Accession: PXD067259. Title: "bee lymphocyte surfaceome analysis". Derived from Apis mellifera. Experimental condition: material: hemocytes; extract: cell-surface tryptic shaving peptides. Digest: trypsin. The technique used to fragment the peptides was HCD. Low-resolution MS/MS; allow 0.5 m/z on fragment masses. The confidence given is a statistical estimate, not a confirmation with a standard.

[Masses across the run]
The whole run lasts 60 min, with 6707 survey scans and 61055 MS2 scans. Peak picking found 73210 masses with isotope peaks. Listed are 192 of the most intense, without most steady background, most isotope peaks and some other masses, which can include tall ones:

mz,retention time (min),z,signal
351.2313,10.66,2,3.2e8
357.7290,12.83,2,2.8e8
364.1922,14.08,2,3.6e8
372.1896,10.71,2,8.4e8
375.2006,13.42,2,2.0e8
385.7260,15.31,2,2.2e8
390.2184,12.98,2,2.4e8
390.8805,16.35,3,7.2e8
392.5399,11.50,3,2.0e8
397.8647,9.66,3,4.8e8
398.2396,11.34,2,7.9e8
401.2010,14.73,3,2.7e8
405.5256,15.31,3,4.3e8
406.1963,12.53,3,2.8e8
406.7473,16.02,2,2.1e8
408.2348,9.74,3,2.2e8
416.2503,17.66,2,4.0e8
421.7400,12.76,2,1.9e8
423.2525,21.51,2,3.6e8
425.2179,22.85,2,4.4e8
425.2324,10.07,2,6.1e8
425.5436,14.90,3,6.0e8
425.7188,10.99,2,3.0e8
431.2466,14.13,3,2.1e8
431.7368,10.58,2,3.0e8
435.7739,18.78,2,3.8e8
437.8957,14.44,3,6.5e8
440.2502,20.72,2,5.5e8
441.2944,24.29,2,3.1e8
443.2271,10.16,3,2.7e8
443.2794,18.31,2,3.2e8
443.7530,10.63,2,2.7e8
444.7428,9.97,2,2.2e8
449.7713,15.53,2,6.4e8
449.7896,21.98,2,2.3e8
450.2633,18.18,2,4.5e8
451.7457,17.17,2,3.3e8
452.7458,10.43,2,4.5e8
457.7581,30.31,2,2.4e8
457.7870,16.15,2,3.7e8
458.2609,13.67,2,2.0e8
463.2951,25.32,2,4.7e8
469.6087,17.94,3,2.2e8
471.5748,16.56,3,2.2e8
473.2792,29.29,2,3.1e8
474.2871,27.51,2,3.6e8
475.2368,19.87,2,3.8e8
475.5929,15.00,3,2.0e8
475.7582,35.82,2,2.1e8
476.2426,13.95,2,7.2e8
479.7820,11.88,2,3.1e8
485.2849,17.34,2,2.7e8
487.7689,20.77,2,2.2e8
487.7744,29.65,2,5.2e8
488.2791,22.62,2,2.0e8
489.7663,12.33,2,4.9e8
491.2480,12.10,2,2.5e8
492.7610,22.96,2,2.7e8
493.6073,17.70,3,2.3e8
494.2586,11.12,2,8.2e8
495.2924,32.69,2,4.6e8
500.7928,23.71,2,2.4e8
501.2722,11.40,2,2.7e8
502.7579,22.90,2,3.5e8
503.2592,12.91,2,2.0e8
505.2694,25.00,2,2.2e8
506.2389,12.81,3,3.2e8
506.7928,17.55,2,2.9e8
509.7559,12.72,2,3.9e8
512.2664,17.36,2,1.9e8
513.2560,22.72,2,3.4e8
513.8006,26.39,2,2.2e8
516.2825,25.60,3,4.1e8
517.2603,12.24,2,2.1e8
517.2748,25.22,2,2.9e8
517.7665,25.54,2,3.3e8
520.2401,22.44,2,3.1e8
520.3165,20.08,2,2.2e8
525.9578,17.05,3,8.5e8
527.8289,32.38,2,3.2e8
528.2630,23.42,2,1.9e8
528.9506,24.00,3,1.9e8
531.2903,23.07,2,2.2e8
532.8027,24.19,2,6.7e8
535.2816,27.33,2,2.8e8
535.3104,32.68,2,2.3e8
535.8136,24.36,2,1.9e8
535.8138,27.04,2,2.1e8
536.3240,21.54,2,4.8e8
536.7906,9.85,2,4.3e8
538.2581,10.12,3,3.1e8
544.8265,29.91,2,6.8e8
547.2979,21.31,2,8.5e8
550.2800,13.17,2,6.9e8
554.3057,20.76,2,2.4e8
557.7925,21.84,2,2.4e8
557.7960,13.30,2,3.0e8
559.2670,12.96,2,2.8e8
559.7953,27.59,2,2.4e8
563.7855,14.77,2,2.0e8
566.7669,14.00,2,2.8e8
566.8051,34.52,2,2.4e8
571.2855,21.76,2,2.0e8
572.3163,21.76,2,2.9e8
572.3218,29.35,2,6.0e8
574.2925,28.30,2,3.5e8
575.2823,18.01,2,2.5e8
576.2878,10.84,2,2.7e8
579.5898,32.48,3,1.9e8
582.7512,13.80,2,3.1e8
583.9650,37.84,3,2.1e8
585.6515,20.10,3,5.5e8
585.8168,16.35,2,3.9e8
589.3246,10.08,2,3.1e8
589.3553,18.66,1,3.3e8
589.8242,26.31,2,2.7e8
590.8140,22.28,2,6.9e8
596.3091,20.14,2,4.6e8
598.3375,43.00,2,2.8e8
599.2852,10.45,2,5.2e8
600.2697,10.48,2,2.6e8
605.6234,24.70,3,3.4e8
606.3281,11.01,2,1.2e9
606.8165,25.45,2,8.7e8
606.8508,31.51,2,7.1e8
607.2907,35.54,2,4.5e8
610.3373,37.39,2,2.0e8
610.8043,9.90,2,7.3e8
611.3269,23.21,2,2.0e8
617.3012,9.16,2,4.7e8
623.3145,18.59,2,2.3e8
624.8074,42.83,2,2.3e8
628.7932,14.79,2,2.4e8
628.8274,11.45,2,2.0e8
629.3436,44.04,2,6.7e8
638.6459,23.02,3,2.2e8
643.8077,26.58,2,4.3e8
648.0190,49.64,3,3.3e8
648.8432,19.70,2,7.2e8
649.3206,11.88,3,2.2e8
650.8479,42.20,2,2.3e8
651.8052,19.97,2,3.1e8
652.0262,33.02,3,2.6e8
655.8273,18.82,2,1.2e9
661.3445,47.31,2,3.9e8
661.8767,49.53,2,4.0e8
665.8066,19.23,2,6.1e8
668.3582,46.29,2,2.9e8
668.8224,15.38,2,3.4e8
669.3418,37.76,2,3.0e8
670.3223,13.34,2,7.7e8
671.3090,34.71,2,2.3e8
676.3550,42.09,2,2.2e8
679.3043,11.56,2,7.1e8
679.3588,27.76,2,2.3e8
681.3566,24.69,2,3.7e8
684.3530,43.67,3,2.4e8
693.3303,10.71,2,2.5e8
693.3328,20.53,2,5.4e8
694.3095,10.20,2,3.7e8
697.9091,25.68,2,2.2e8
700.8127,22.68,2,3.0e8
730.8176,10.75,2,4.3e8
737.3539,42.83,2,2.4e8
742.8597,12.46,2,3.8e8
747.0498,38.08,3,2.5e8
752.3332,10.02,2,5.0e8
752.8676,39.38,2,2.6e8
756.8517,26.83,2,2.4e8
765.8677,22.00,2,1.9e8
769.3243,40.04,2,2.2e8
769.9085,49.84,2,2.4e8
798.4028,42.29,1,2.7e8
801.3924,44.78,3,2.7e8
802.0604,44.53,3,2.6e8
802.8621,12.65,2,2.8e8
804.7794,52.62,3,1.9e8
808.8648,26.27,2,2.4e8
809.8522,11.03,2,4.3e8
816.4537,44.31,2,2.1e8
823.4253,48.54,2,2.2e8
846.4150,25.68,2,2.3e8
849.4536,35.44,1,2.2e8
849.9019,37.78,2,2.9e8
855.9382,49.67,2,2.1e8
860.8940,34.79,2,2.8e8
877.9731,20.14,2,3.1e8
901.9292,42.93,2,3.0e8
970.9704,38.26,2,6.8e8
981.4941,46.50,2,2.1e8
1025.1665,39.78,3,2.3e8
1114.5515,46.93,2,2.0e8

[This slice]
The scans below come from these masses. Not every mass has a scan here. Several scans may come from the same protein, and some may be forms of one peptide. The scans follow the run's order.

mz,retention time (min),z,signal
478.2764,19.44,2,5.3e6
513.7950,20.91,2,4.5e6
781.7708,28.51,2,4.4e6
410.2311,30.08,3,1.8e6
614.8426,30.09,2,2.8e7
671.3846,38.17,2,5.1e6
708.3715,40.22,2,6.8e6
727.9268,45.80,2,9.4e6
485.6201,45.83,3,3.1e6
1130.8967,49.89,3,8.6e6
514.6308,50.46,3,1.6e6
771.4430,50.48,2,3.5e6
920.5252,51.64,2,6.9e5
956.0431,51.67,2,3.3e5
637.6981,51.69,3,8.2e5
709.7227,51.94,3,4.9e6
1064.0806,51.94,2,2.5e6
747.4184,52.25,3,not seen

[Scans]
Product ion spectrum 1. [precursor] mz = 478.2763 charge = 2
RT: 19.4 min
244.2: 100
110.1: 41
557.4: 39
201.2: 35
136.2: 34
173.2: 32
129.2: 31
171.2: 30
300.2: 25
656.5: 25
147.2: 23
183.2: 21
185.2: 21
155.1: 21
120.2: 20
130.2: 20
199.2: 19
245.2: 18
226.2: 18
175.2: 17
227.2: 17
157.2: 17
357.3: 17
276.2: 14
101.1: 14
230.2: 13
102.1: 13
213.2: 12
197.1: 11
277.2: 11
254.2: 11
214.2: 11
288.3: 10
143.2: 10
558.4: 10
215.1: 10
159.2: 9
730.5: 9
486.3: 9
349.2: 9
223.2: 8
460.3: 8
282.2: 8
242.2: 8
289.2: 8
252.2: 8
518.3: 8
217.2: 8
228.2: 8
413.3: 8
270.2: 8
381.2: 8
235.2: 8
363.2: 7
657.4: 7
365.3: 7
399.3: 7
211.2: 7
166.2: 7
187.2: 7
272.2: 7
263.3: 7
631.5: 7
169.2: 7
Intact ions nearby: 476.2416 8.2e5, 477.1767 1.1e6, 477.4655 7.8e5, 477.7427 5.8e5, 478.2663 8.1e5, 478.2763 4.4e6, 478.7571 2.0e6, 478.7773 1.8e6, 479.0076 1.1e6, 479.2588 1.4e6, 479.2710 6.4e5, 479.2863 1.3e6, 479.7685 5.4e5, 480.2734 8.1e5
Proposed sequence: EAVVAELPK
Certainty: near certain
Protein: Heat shock protein 60A (409384, A0A7M7R753)
Marked peaks: 129.2: y1-18; 147.2: y1; 173.2: a2; 183.2: b2-18; 201.2: b2; 226.2: y2-18; 244.2: y2; 272.2: a3; 282.2: b3-18; 300.2: b3; 357.3: y3; 381.2: b4-18; 399.3: b4; 486.3: y4; 557.4: y5; 558.4: y5 isotope; 656.5: y6; 657.4: y6 isotope

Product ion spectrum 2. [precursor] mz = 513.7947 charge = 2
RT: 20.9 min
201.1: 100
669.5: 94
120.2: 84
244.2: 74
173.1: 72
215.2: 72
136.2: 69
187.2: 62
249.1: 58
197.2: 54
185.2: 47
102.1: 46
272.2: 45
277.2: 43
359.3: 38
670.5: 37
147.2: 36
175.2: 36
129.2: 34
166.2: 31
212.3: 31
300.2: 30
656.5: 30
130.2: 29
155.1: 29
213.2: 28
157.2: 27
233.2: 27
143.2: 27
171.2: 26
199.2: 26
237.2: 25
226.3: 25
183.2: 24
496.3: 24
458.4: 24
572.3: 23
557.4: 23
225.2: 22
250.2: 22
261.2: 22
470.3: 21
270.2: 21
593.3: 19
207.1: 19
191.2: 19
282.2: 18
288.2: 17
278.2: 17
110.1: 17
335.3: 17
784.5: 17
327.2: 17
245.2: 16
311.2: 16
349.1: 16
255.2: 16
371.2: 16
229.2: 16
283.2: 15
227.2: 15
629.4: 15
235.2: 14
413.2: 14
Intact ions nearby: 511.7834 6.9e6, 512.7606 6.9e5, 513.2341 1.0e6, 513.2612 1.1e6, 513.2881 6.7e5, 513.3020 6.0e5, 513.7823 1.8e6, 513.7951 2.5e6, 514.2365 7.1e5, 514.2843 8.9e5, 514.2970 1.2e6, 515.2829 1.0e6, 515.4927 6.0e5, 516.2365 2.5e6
Compared with scan 1, this peptide measures about 71.04 Da heavier. Recurring here: that scan's y1, y5 and y6. Shifted by that mass: scan 1's b2 to 272.2 (b3 here), b3 to 371.2 (b4 here), b4 to 470.3 (b5 here).
Proposed sequence: AEAVVAELPK
Certainty: near certain
Protein: Heat shock protein 60A (409384, A0A7M7R753)
Marked peaks: 129.2: y1-18; 147.2: y1; 173.1: a2; 183.2: b2-18; 201.1: b2; 244.2: y2 or a3; 272.2: b3; 371.2: b4; 470.3: b5; 557.4: y5; 656.5: y6

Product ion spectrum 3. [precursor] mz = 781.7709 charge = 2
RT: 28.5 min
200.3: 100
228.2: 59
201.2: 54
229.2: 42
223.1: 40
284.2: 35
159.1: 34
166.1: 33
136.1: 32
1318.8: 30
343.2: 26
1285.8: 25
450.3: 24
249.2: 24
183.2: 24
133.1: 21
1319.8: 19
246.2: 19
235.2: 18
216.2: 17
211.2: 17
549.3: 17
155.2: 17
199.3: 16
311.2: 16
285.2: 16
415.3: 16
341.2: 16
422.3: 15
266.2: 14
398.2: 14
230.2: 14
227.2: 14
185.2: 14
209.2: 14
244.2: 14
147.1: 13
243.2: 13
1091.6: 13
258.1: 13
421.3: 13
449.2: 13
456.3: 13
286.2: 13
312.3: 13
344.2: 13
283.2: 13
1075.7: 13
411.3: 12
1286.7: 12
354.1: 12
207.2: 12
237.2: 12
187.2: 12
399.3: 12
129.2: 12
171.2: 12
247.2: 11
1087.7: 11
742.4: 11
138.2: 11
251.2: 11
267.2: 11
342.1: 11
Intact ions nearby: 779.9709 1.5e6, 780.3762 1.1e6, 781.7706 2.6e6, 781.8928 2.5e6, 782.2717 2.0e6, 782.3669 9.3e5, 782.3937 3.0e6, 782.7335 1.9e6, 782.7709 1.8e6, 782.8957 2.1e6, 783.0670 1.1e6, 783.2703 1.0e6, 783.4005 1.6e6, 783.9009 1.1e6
Proposed sequence: GGGGMGGMGGMGGMGGMGM(+15.99)
Certainty: likely
Also possible: GGGGMGGMGGMGGMGGM(+15.99)GM, long shot
Same sequence; the site is what is uncertain.
Protein: Heat shock protein 60A (409384, A0A7M7R753)
Marked peaks under the best match: 166.1: y1; 211.2: b4-18; 223.1: y2; 354.1: y3; 411.3: y4; 450.3: y5-18; 456.3: b7-18

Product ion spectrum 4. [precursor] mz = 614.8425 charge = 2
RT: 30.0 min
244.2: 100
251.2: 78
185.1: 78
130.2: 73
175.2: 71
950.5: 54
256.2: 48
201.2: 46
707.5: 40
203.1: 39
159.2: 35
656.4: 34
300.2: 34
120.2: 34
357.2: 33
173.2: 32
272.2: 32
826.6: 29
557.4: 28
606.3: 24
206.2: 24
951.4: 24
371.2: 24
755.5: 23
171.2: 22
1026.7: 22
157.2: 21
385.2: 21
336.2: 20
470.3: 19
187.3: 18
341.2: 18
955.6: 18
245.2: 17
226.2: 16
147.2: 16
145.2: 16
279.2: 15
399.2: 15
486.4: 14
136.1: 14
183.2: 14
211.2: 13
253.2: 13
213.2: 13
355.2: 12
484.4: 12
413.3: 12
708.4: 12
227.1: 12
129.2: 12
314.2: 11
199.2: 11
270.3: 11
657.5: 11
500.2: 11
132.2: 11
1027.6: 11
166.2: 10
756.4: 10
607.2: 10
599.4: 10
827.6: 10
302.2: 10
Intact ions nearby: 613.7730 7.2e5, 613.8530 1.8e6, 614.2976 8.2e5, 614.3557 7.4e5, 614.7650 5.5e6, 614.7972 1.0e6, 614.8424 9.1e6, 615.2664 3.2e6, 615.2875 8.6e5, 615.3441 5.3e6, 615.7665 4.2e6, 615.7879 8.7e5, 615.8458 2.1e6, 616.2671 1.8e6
Compared with scan 2, this peptide measures about 202.10 Da heavier. The peaks in common include scan 2's y1, y5 and y6.
Proposed sequence: TTAEAVVAELPK
Certainty: near certain
Protein: Heat shock protein 60A (409384, A0A7M7R753)
Marked peaks: 147.2: y1; 175.2: a2; 185.1: b2-18; 203.1: b2; 226.2: y2-18; 244.2: y2; 256.2: b3-18; 357.2: y3; 385.2: b4-18; 486.4: y4; 557.4: y5; 656.4: y6; 657.5: y6 isotope; 755.5: y7; 756.4: y7 isotope; 826.6: y8; 827.6: y8 isotope; 955.6: y9; 1026.7: y10; 1027.6: y10 isotope

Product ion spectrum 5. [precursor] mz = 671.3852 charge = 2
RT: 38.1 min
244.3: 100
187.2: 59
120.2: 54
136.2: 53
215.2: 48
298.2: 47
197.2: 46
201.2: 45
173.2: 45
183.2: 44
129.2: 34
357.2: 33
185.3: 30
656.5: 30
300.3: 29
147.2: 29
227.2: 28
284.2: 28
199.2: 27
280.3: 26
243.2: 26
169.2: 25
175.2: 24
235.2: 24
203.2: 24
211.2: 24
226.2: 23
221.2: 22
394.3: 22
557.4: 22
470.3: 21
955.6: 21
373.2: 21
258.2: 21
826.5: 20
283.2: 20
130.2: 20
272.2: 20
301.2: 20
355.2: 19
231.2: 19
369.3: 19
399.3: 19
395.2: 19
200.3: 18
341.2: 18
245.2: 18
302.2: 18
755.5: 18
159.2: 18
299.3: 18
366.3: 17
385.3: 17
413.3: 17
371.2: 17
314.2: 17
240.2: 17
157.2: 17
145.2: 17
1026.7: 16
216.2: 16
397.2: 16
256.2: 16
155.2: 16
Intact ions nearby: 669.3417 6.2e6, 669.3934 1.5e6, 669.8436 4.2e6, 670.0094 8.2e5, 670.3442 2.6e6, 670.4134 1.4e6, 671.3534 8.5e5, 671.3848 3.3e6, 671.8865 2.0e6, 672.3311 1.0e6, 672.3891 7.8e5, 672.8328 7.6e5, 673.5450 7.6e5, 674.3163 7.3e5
Compared with scan 4, the neutral mass is about 113.09 Da heavier. Shared peaks include scan 4's y2, y3, y5, y6, y7, y8, y9 and y10.
Proposed sequence: LTTAEAVVAELPK
Certainty: near certain
Protein: Heat shock protein 60A (409384, A0A7M7R753)
Marked peaks: 129.2: y1-18; 147.2: y1; 187.2: a2; 197.2: b2-18; 215.2: b2; 226.2: y2-18; 227.2: y2-17; 244.3: y2; 298.2: b3-18; 357.2: y3; 369.3: b4-18; 557.4: y5; 656.5: y6; 755.5: y7; 826.5: y8; 955.6: y9; 1026.7: y10

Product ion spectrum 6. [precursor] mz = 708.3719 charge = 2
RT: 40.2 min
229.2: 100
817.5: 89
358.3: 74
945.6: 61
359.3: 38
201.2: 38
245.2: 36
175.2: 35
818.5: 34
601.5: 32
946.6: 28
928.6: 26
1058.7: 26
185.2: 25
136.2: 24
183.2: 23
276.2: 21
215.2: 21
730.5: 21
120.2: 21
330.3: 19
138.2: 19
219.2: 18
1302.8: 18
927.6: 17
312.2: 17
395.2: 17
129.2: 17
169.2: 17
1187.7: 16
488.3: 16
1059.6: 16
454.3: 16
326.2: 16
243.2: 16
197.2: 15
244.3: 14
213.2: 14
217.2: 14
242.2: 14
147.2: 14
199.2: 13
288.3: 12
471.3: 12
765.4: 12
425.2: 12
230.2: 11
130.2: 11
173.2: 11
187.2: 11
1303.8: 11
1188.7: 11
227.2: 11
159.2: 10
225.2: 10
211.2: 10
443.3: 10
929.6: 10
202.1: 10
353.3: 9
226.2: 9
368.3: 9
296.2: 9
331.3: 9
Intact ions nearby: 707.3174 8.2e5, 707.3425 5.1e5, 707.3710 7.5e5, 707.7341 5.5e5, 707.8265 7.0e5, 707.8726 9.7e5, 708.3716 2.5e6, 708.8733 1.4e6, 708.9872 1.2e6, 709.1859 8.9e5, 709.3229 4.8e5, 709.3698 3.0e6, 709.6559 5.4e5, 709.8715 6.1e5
Proposed sequence: IDELQSELEALR
Certainty: near certain
Protein: Regulator of microtubule dynamics protein 1 (LOC727538, A0A7M7GQT0)
Marked peaks: 175.2: y1; 201.2: a2; 211.2: b2-18; 229.2: b2; 288.3: y2; 330.3: a3; 358.3: b3; 443.3: a4; 471.3: b4; 488.3: y4; 601.5: y5; 730.5: y6; 817.5: y7; 818.5: y7 isotope; 927.6: y8-18; 928.6: b8; 929.6: b8 isotope; 945.6: y8; 946.6: y8 isotope; 1058.7: y9; 1059.6: y9 isotope; 1187.7: y10; 1188.7: y10 isotope; 1302.8: y11; 1303.8: y11 isotope

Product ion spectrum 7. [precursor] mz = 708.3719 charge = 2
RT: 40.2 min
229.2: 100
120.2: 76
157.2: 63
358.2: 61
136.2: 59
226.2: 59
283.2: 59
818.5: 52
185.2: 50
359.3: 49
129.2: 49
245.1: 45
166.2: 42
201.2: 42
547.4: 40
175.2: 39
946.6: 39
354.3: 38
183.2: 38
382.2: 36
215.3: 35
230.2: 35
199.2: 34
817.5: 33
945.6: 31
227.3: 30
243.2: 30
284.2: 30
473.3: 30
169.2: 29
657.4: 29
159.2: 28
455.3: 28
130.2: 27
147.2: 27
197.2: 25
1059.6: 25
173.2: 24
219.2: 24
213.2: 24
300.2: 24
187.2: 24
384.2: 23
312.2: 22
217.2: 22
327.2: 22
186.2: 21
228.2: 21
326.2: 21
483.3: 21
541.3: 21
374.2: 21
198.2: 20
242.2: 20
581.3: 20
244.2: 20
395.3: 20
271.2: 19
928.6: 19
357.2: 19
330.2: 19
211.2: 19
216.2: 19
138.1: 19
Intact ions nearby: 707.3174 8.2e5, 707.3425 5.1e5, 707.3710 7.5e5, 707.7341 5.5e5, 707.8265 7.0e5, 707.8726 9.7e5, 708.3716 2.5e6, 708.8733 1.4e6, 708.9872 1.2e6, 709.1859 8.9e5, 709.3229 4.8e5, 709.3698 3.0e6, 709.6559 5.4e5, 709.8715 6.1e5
Same precursor as scan 6 and at about the same time. Shared peaks include that scan's b2, b3, y1, y7 and y8.
Proposed sequence: IDELQSELEALR
Certainty: near certain
Protein: Regulator of microtubule dynamics protein 1 (LOC727538, A0A7M7GQT0)
Marked peaks: 157.2: y1-18; 175.2: y1; 201.2: a2; 211.2: b2-18; 229.2: b2; 271.2: y2-17; 330.2: a3; 358.2: b3; 473.3: y8^2; 581.3: b5-18; 817.5: y7; 928.6: b8 or y8-17; 945.6: y8

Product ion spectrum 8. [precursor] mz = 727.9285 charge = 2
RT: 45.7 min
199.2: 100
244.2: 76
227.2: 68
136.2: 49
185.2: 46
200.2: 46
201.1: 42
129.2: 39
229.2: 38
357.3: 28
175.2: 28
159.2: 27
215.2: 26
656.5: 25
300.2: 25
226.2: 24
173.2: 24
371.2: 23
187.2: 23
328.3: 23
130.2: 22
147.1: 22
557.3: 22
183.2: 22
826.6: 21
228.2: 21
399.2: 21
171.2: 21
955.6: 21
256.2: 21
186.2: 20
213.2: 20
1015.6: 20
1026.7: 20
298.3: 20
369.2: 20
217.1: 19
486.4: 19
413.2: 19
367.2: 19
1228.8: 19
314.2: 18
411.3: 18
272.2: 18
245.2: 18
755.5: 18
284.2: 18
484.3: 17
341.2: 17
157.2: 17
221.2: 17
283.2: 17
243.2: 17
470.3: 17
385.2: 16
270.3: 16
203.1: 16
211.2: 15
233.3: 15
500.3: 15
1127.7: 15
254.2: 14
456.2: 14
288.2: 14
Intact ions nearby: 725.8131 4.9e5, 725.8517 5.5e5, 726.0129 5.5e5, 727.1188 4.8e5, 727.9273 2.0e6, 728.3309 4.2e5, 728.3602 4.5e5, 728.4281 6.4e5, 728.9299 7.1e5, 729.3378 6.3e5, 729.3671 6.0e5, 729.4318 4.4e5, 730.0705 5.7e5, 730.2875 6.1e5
Relative to scan 5, the neutral mass is about 113.09 Da heavier. The peaks in common include scan 5's y2, y3, y5, y6, y7, y8, y9 and y10. Shifted by that mass: scan 5's b2 to 328.3 (b3 here).
Proposed sequence: LLTTAEAVVAELPK
Certainty: near certain
Protein: Heat shock protein 60A (409384, A0A7M7R753)
Marked peaks: 129.2: y1-18; 147.1: y1; 199.2: a2; 226.2: y2-18; 227.2: b2; 244.2: y2; 300.2: a3; 328.3: b3; 357.3: y3; 411.3: b4-18; 486.4: y4; 500.3: b5; 557.3: y5; 656.5: y6; 755.5: y7; 826.6: y8; 955.6: y9; 1026.7: y10; 1127.7: y11; 1228.8: y12

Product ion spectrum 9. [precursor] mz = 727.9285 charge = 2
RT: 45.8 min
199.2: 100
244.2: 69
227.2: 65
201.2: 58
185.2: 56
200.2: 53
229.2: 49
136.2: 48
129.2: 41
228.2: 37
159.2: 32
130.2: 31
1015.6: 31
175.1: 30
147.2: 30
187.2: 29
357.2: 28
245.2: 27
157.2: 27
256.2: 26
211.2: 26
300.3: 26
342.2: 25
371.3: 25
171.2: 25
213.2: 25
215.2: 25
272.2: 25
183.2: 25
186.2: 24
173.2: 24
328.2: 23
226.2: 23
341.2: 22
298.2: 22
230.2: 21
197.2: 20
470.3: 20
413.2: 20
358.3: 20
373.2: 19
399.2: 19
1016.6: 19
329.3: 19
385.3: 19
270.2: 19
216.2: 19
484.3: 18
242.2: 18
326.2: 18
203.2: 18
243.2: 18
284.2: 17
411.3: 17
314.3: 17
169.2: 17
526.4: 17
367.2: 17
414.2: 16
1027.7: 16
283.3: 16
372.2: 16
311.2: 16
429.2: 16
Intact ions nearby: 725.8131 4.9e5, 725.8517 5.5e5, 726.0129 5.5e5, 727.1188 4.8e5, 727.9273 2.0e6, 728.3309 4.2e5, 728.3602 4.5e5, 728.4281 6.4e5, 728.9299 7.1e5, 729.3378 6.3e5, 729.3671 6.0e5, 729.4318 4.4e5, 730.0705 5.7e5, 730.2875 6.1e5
Same precursor as scan 8 and at about the same time. Recurring here: that scan's b2, b3, y1, y2 and y3.
Proposed sequence: LLTTAEAVVAELPK
Certainty: near certain
Protein: Heat shock protein 60A (409384, A0A7M7R753)
Marked peaks: 129.2: y1-18; 147.2: y1; 199.2: a2; 226.2: y2-18; 227.2: b2; 244.2: y2; 300.3: a3; 328.2: b3; 357.2: y3; 411.3: b4-18; 429.2: b4

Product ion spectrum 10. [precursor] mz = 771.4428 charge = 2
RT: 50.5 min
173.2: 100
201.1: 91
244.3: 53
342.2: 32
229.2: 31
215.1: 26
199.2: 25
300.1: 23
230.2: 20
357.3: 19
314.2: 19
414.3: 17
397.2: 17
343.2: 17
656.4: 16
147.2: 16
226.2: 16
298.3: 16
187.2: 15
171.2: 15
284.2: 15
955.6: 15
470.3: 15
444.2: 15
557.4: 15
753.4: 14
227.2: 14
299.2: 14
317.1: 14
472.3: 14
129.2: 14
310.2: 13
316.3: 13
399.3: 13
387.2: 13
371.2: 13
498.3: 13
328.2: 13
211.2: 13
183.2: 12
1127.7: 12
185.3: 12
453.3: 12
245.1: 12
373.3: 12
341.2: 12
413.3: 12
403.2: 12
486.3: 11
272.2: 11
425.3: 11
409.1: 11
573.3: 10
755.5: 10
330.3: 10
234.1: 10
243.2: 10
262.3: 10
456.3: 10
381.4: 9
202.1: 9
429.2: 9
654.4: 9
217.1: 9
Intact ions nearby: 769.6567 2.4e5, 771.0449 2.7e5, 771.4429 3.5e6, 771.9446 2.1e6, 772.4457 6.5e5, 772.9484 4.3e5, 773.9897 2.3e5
Compared with scan 8, this peptide measures about 87.03 Da heavier. Shared peaks include scan 8's y2, y3, y4, y5, y6, y7, y9 and y11. Shifted by that mass: that scan's b2 to 314.2 (b3 here).
Proposed sequence: SLLTTAEAVVAELPK
Certainty: near certain
Protein: Heat shock protein 60A (409384, A0A7M7R753)
Marked peaks: 129.2: y1-18; 147.2: y1; 173.2: a2; 183.2: b2-18; 201.1: b2; 226.2: y2-18; 244.3: y2; 314.2: b3; 357.3: y3; 397.2: b4-18; 486.3: y4; 498.3: b5-18; 557.4: y5; 656.4: y6; 755.5: y7; 955.6: y9; 1127.7: y11

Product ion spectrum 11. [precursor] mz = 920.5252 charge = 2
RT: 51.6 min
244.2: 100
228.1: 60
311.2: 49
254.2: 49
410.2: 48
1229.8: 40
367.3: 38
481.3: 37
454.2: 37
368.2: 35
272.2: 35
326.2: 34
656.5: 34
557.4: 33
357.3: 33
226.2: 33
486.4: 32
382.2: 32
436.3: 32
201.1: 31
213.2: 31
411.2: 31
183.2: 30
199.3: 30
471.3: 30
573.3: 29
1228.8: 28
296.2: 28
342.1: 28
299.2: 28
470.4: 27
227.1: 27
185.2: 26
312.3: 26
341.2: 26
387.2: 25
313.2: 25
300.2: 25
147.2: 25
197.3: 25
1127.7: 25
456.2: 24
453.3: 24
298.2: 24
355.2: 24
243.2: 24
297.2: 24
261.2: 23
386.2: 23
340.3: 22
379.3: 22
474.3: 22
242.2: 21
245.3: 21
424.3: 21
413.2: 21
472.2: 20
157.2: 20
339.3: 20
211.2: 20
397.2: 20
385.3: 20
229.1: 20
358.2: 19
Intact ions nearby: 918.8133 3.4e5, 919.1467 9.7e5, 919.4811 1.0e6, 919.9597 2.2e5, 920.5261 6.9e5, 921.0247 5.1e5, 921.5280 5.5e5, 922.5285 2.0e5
Relative to scan 10, the neutral mass is about 298.16 Da heavier. Recurring here: scan 10's y1, y2, y3, y4, y5, y6 and y11.
Proposed sequence: AGVASLLTTAEAVVAELPK
Certainty: near certain
Protein: Heat shock protein 60A (409384, A0A7M7R753)
Marked peaks: 147.2: y1; 226.2: y2-18; 228.1: b3; 244.2: y2; 299.2: b4; 339.3: y3-18; 340.3: y3-17; 357.3: y3; 386.2: b5; 471.3: a6; 481.3: b6-18; 486.4: y4; 557.4: y5; 656.5: y6; 1127.7: y11; 1228.8: y12

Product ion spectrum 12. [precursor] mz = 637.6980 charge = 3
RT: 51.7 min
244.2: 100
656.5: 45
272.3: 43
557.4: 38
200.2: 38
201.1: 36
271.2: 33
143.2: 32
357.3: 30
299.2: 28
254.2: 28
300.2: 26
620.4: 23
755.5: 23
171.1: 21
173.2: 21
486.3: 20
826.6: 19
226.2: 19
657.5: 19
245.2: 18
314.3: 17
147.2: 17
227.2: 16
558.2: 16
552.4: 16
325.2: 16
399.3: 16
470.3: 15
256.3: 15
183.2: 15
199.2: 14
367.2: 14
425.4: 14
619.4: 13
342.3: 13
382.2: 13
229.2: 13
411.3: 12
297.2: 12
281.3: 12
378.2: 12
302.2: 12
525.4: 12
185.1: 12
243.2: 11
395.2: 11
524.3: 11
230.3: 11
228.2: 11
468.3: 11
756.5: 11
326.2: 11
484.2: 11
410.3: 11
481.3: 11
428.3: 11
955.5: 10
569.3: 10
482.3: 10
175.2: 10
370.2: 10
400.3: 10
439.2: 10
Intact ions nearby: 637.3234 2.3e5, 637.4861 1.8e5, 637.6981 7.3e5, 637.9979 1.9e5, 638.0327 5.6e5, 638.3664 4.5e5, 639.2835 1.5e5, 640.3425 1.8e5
Compared with scan 11, this peptide measures about 71.04 Da heavier. The peaks in common include that scan's y1, y2, y3, y4, y5 and y6. Shifted by that mass: scan 11's b3 to 299.2 (b4 here), b4 to 370.2 (b5 here).
Proposed sequence: AAGVASLLTTAEAVVAELPK
Certainty: near certain
Protein: Heat shock protein 60A (409384, A0A7M7R753)
Marked peaks: 143.2: b2; 147.2: y1; 200.2: b3; 226.2: y2-18; 244.2: y2; 271.2: a4; 299.2: b4; 342.3: a5 or b8^2; 357.3: y3; 370.2: b5; 378.2: y7^2; 486.3: y4; 557.4: y5; 558.2: y5 isotope; 656.5: y6; 657.5: y6 isotope; 755.5: y7; 756.5: y7 isotope; 826.6: y8; 955.5: y9

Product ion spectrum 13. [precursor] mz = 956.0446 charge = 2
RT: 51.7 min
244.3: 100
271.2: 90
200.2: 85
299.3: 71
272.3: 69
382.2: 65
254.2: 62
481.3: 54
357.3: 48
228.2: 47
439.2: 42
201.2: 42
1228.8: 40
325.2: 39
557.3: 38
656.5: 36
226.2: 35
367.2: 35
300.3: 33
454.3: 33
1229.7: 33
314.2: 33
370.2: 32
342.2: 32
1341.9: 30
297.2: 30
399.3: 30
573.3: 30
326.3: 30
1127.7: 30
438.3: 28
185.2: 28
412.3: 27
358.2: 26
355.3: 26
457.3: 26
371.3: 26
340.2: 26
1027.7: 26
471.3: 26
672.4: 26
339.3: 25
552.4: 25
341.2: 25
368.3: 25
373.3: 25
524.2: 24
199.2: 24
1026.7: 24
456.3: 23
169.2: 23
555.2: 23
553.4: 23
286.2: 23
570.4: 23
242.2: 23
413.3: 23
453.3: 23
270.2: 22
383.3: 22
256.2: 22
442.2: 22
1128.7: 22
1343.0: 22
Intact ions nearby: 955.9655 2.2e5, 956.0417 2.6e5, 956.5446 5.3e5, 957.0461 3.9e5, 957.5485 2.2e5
Same neutral mass as scan 12, in a different charge state and at about the same time. The peaks in common include that scan's b3, b4, b5, y2, y3, y5 and y6.
Proposed sequence: AAGVASLLTTAEAVVAELPK
Certainty: near certain
Protein: Heat shock protein 60A (409384, A0A7M7R753)
Marked peaks: 200.2: b3; 226.2: y2-18; 244.3: y2; 271.2: a4; 299.3: b4; 339.3: y3-18; 340.2: y3-17; 357.3: y3; 370.2: b5; 439.2: b6-18; 457.3: b6; 552.4: b7-18; 557.3: y5; 570.4: b7; 656.5: y6; 1026.7: y10; 1127.7: y11; 1128.7: y11 isotope; 1228.8: y12; 1229.7: y12 isotope; 1341.9: y13; 1343.0: y13 isotope

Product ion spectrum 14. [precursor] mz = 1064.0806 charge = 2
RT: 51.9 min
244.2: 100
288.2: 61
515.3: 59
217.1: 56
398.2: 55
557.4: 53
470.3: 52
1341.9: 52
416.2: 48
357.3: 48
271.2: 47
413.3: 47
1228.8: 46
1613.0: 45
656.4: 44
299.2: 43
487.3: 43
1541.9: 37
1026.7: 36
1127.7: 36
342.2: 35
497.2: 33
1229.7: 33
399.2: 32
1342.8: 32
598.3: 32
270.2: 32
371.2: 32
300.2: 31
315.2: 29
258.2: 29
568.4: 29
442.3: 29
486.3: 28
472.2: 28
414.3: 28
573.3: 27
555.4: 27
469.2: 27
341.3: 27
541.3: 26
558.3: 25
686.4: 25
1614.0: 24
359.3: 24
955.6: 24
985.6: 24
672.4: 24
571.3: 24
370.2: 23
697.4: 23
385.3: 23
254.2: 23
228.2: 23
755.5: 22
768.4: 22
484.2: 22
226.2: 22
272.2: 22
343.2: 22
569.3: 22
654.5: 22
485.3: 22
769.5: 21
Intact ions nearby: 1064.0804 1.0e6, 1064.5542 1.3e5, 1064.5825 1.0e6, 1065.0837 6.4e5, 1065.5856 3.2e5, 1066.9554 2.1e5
Compared with scan 13, this peptide measures about 216.07 Da heavier. The peaks in common include that scan's y2, y3, y5, y6, y10, y11, y12 and y13. Shifted by that mass: scan 13's b3 to 416.2 (b5 here), b4 to 515.3 (b6 here).
Proposed sequence: TDAAGVASLLTTAEAVVAELPK
Certainty: near certain
Protein: Heat shock protein 60A (409384, A0A7M7R753)
Marked peaks: 217.1: b2; 226.2: y2-18; 244.2: y2; 270.2: b3-18; 288.2: b3; 341.3: b4-18; 357.3: y3; 359.3: b4; 398.2: b5-18; 416.2: b5; 486.3: y4; 487.3: a6; 497.2: b6-18; 515.3: b6; 555.4: y11-18^2; 557.4: y5; 568.4: b7-18; 656.4: y6; 755.5: y7; 768.4: b9-18; 955.6: y9; 1026.7: y10; 1127.7: y11; 1228.8: y12; 1229.7: y12 isotope; 1341.9: y13; 1342.8: y13 isotope; 1541.9: y15; 1613.0: y16; 1614.0: y16 isotope

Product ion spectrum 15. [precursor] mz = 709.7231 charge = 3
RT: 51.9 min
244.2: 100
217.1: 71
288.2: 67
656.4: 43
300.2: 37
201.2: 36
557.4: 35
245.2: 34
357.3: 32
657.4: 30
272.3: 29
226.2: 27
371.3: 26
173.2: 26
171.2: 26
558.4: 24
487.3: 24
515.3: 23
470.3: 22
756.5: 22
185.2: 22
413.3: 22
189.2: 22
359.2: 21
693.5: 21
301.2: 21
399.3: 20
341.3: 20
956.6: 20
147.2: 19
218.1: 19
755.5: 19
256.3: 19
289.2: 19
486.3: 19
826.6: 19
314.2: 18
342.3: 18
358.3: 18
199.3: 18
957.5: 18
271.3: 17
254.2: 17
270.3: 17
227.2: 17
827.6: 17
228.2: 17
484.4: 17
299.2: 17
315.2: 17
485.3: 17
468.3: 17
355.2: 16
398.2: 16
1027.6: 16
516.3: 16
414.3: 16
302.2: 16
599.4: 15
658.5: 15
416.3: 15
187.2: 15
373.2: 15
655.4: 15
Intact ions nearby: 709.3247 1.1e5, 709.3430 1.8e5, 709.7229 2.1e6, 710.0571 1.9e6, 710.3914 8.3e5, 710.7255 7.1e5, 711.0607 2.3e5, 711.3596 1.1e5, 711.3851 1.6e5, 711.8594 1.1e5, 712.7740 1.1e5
Same neutral mass as scan 14, in a different charge state and at about the same time. The peaks in common include scan 14's b5, b6, y2, y3, y4, y5, y6 and y7.
Proposed sequence: TDAAGVASLLTTAEAVVAELPK
Certainty: near certain
Protein: Heat shock protein 60A (409384, A0A7M7R753)
Marked peaks: 147.2: y1; 189.2: a2; 217.1: b2; 226.2: y2-18; 244.2: y2; 288.2: b3; 357.3: y3; 359.2: b4; 398.2: b5-18; 416.3: b5; 468.3: y4-18; 486.3: y4; 487.3: a6; 515.3: b6; 557.4: y5; 656.4: y6; 755.5: y7; 826.6: y8

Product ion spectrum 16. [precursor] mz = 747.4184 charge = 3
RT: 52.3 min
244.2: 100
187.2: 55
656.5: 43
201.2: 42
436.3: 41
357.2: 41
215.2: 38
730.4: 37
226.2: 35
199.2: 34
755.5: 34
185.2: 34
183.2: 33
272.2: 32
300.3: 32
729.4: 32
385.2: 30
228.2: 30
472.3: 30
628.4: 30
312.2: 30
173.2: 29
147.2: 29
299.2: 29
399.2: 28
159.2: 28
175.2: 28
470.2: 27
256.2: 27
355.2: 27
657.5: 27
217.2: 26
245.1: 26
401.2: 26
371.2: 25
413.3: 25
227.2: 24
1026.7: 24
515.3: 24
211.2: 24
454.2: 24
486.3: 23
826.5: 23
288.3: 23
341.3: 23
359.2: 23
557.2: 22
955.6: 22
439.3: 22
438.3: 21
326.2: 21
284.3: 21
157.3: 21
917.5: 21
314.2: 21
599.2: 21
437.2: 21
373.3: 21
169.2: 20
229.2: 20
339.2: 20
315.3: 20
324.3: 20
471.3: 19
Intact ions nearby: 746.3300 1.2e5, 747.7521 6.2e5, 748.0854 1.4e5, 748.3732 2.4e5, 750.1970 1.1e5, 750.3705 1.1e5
Compared with scan 15, this peptide measures about 113.09 Da heavier. Shared peaks include scan 15's y1, y2, y3, y4, y6, y7 and y8. Moved by the same mass: that scan's b3 to 401.2 (b4 here), b4 to 472.3 (b5 here), b6 to 628.4 (b7 here).
Proposed sequence: LTDAAGVASLLTTAEAVVAELPK
Certainty: near certain
Protein: Heat shock protein 60A (409384, A0A7M7R753)
Marked peaks: 147.2: y1; 187.2: a2; 215.2: b2; 226.2: y2-18; 244.2: y2; 312.2: b3-18; 339.2: y3-18; 357.2: y3; 373.3: a4; 401.2: b4; 454.2: b5-18; 472.3: b5; 486.3: y4; 557.2: y5 or b12^2; 628.4: b7; 656.5: y6; 755.5: y7; 826.5: y8; 955.6: y9; 1026.7: y10

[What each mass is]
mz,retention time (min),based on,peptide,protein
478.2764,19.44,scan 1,EAVVAELPK,Heat shock protein 60A (A0A7M7R753)
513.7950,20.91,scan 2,AEAVVAELPK,Heat shock protein 60A (A0A7M7R753)
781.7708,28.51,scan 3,GGGGMGGMGGMGGMGGMGM(+15.99) (site uncertain),Heat shock protein 60A (A0A7M7R753)
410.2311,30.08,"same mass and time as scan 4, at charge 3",TTAEAVVAELPK,Heat shock protein 60A (A0A7M7R753)
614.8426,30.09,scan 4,TTAEAVVAELPK,Heat shock protein 60A (A0A7M7R753)
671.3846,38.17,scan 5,LTTAEAVVAELPK,Heat shock protein 60A (A0A7M7R753)
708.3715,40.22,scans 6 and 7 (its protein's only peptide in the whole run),IDELQSELEALR,Regulator of microtubule dynamics protein 1 (A0A7M7GQT0) (rests on one peptide)
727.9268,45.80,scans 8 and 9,LLTTAEAVVAELPK,Heat shock protein 60A (A0A7M7R753)
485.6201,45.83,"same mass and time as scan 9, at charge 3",LLTTAEAVVAELPK,Heat shock protein 60A (A0A7M7R753)
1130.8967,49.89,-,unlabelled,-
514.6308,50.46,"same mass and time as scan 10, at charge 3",SLLTTAEAVVAELPK,Heat shock protein 60A (A0A7M7R753)
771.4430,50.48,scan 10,SLLTTAEAVVAELPK,Heat shock protein 60A (A0A7M7R753)
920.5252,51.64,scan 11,AGVASLLTTAEAVVAELPK,Heat shock protein 60A (A0A7M7R753)
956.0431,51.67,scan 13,AAGVASLLTTAEAVVAELPK,Heat shock protein 60A (A0A7M7R753)
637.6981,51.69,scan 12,AAGVASLLTTAEAVVAELPK,Heat shock protein 60A (A0A7M7R753)
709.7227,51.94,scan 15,TDAAGVASLLTTAEAVVAELPK,Heat shock protein 60A (A0A7M7R753)
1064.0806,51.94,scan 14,TDAAGVASLLTTAEAVVAELPK,Heat shock protein 60A (A0A7M7R753)
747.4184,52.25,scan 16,LTDAAGVASLLTTAEAVVAELPK,Heat shock protein 60A (A0A7M7R753)

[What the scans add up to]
- Scans 1, 2, 3, 4, 5, 8, 9, 10, 11, 12, 13, 14, 15 and 16: 11 peptides of Heat shock protein 60A (409384, A0A7M7R753). These scans cover residues 522-544 and 552-570 of its 570 residues.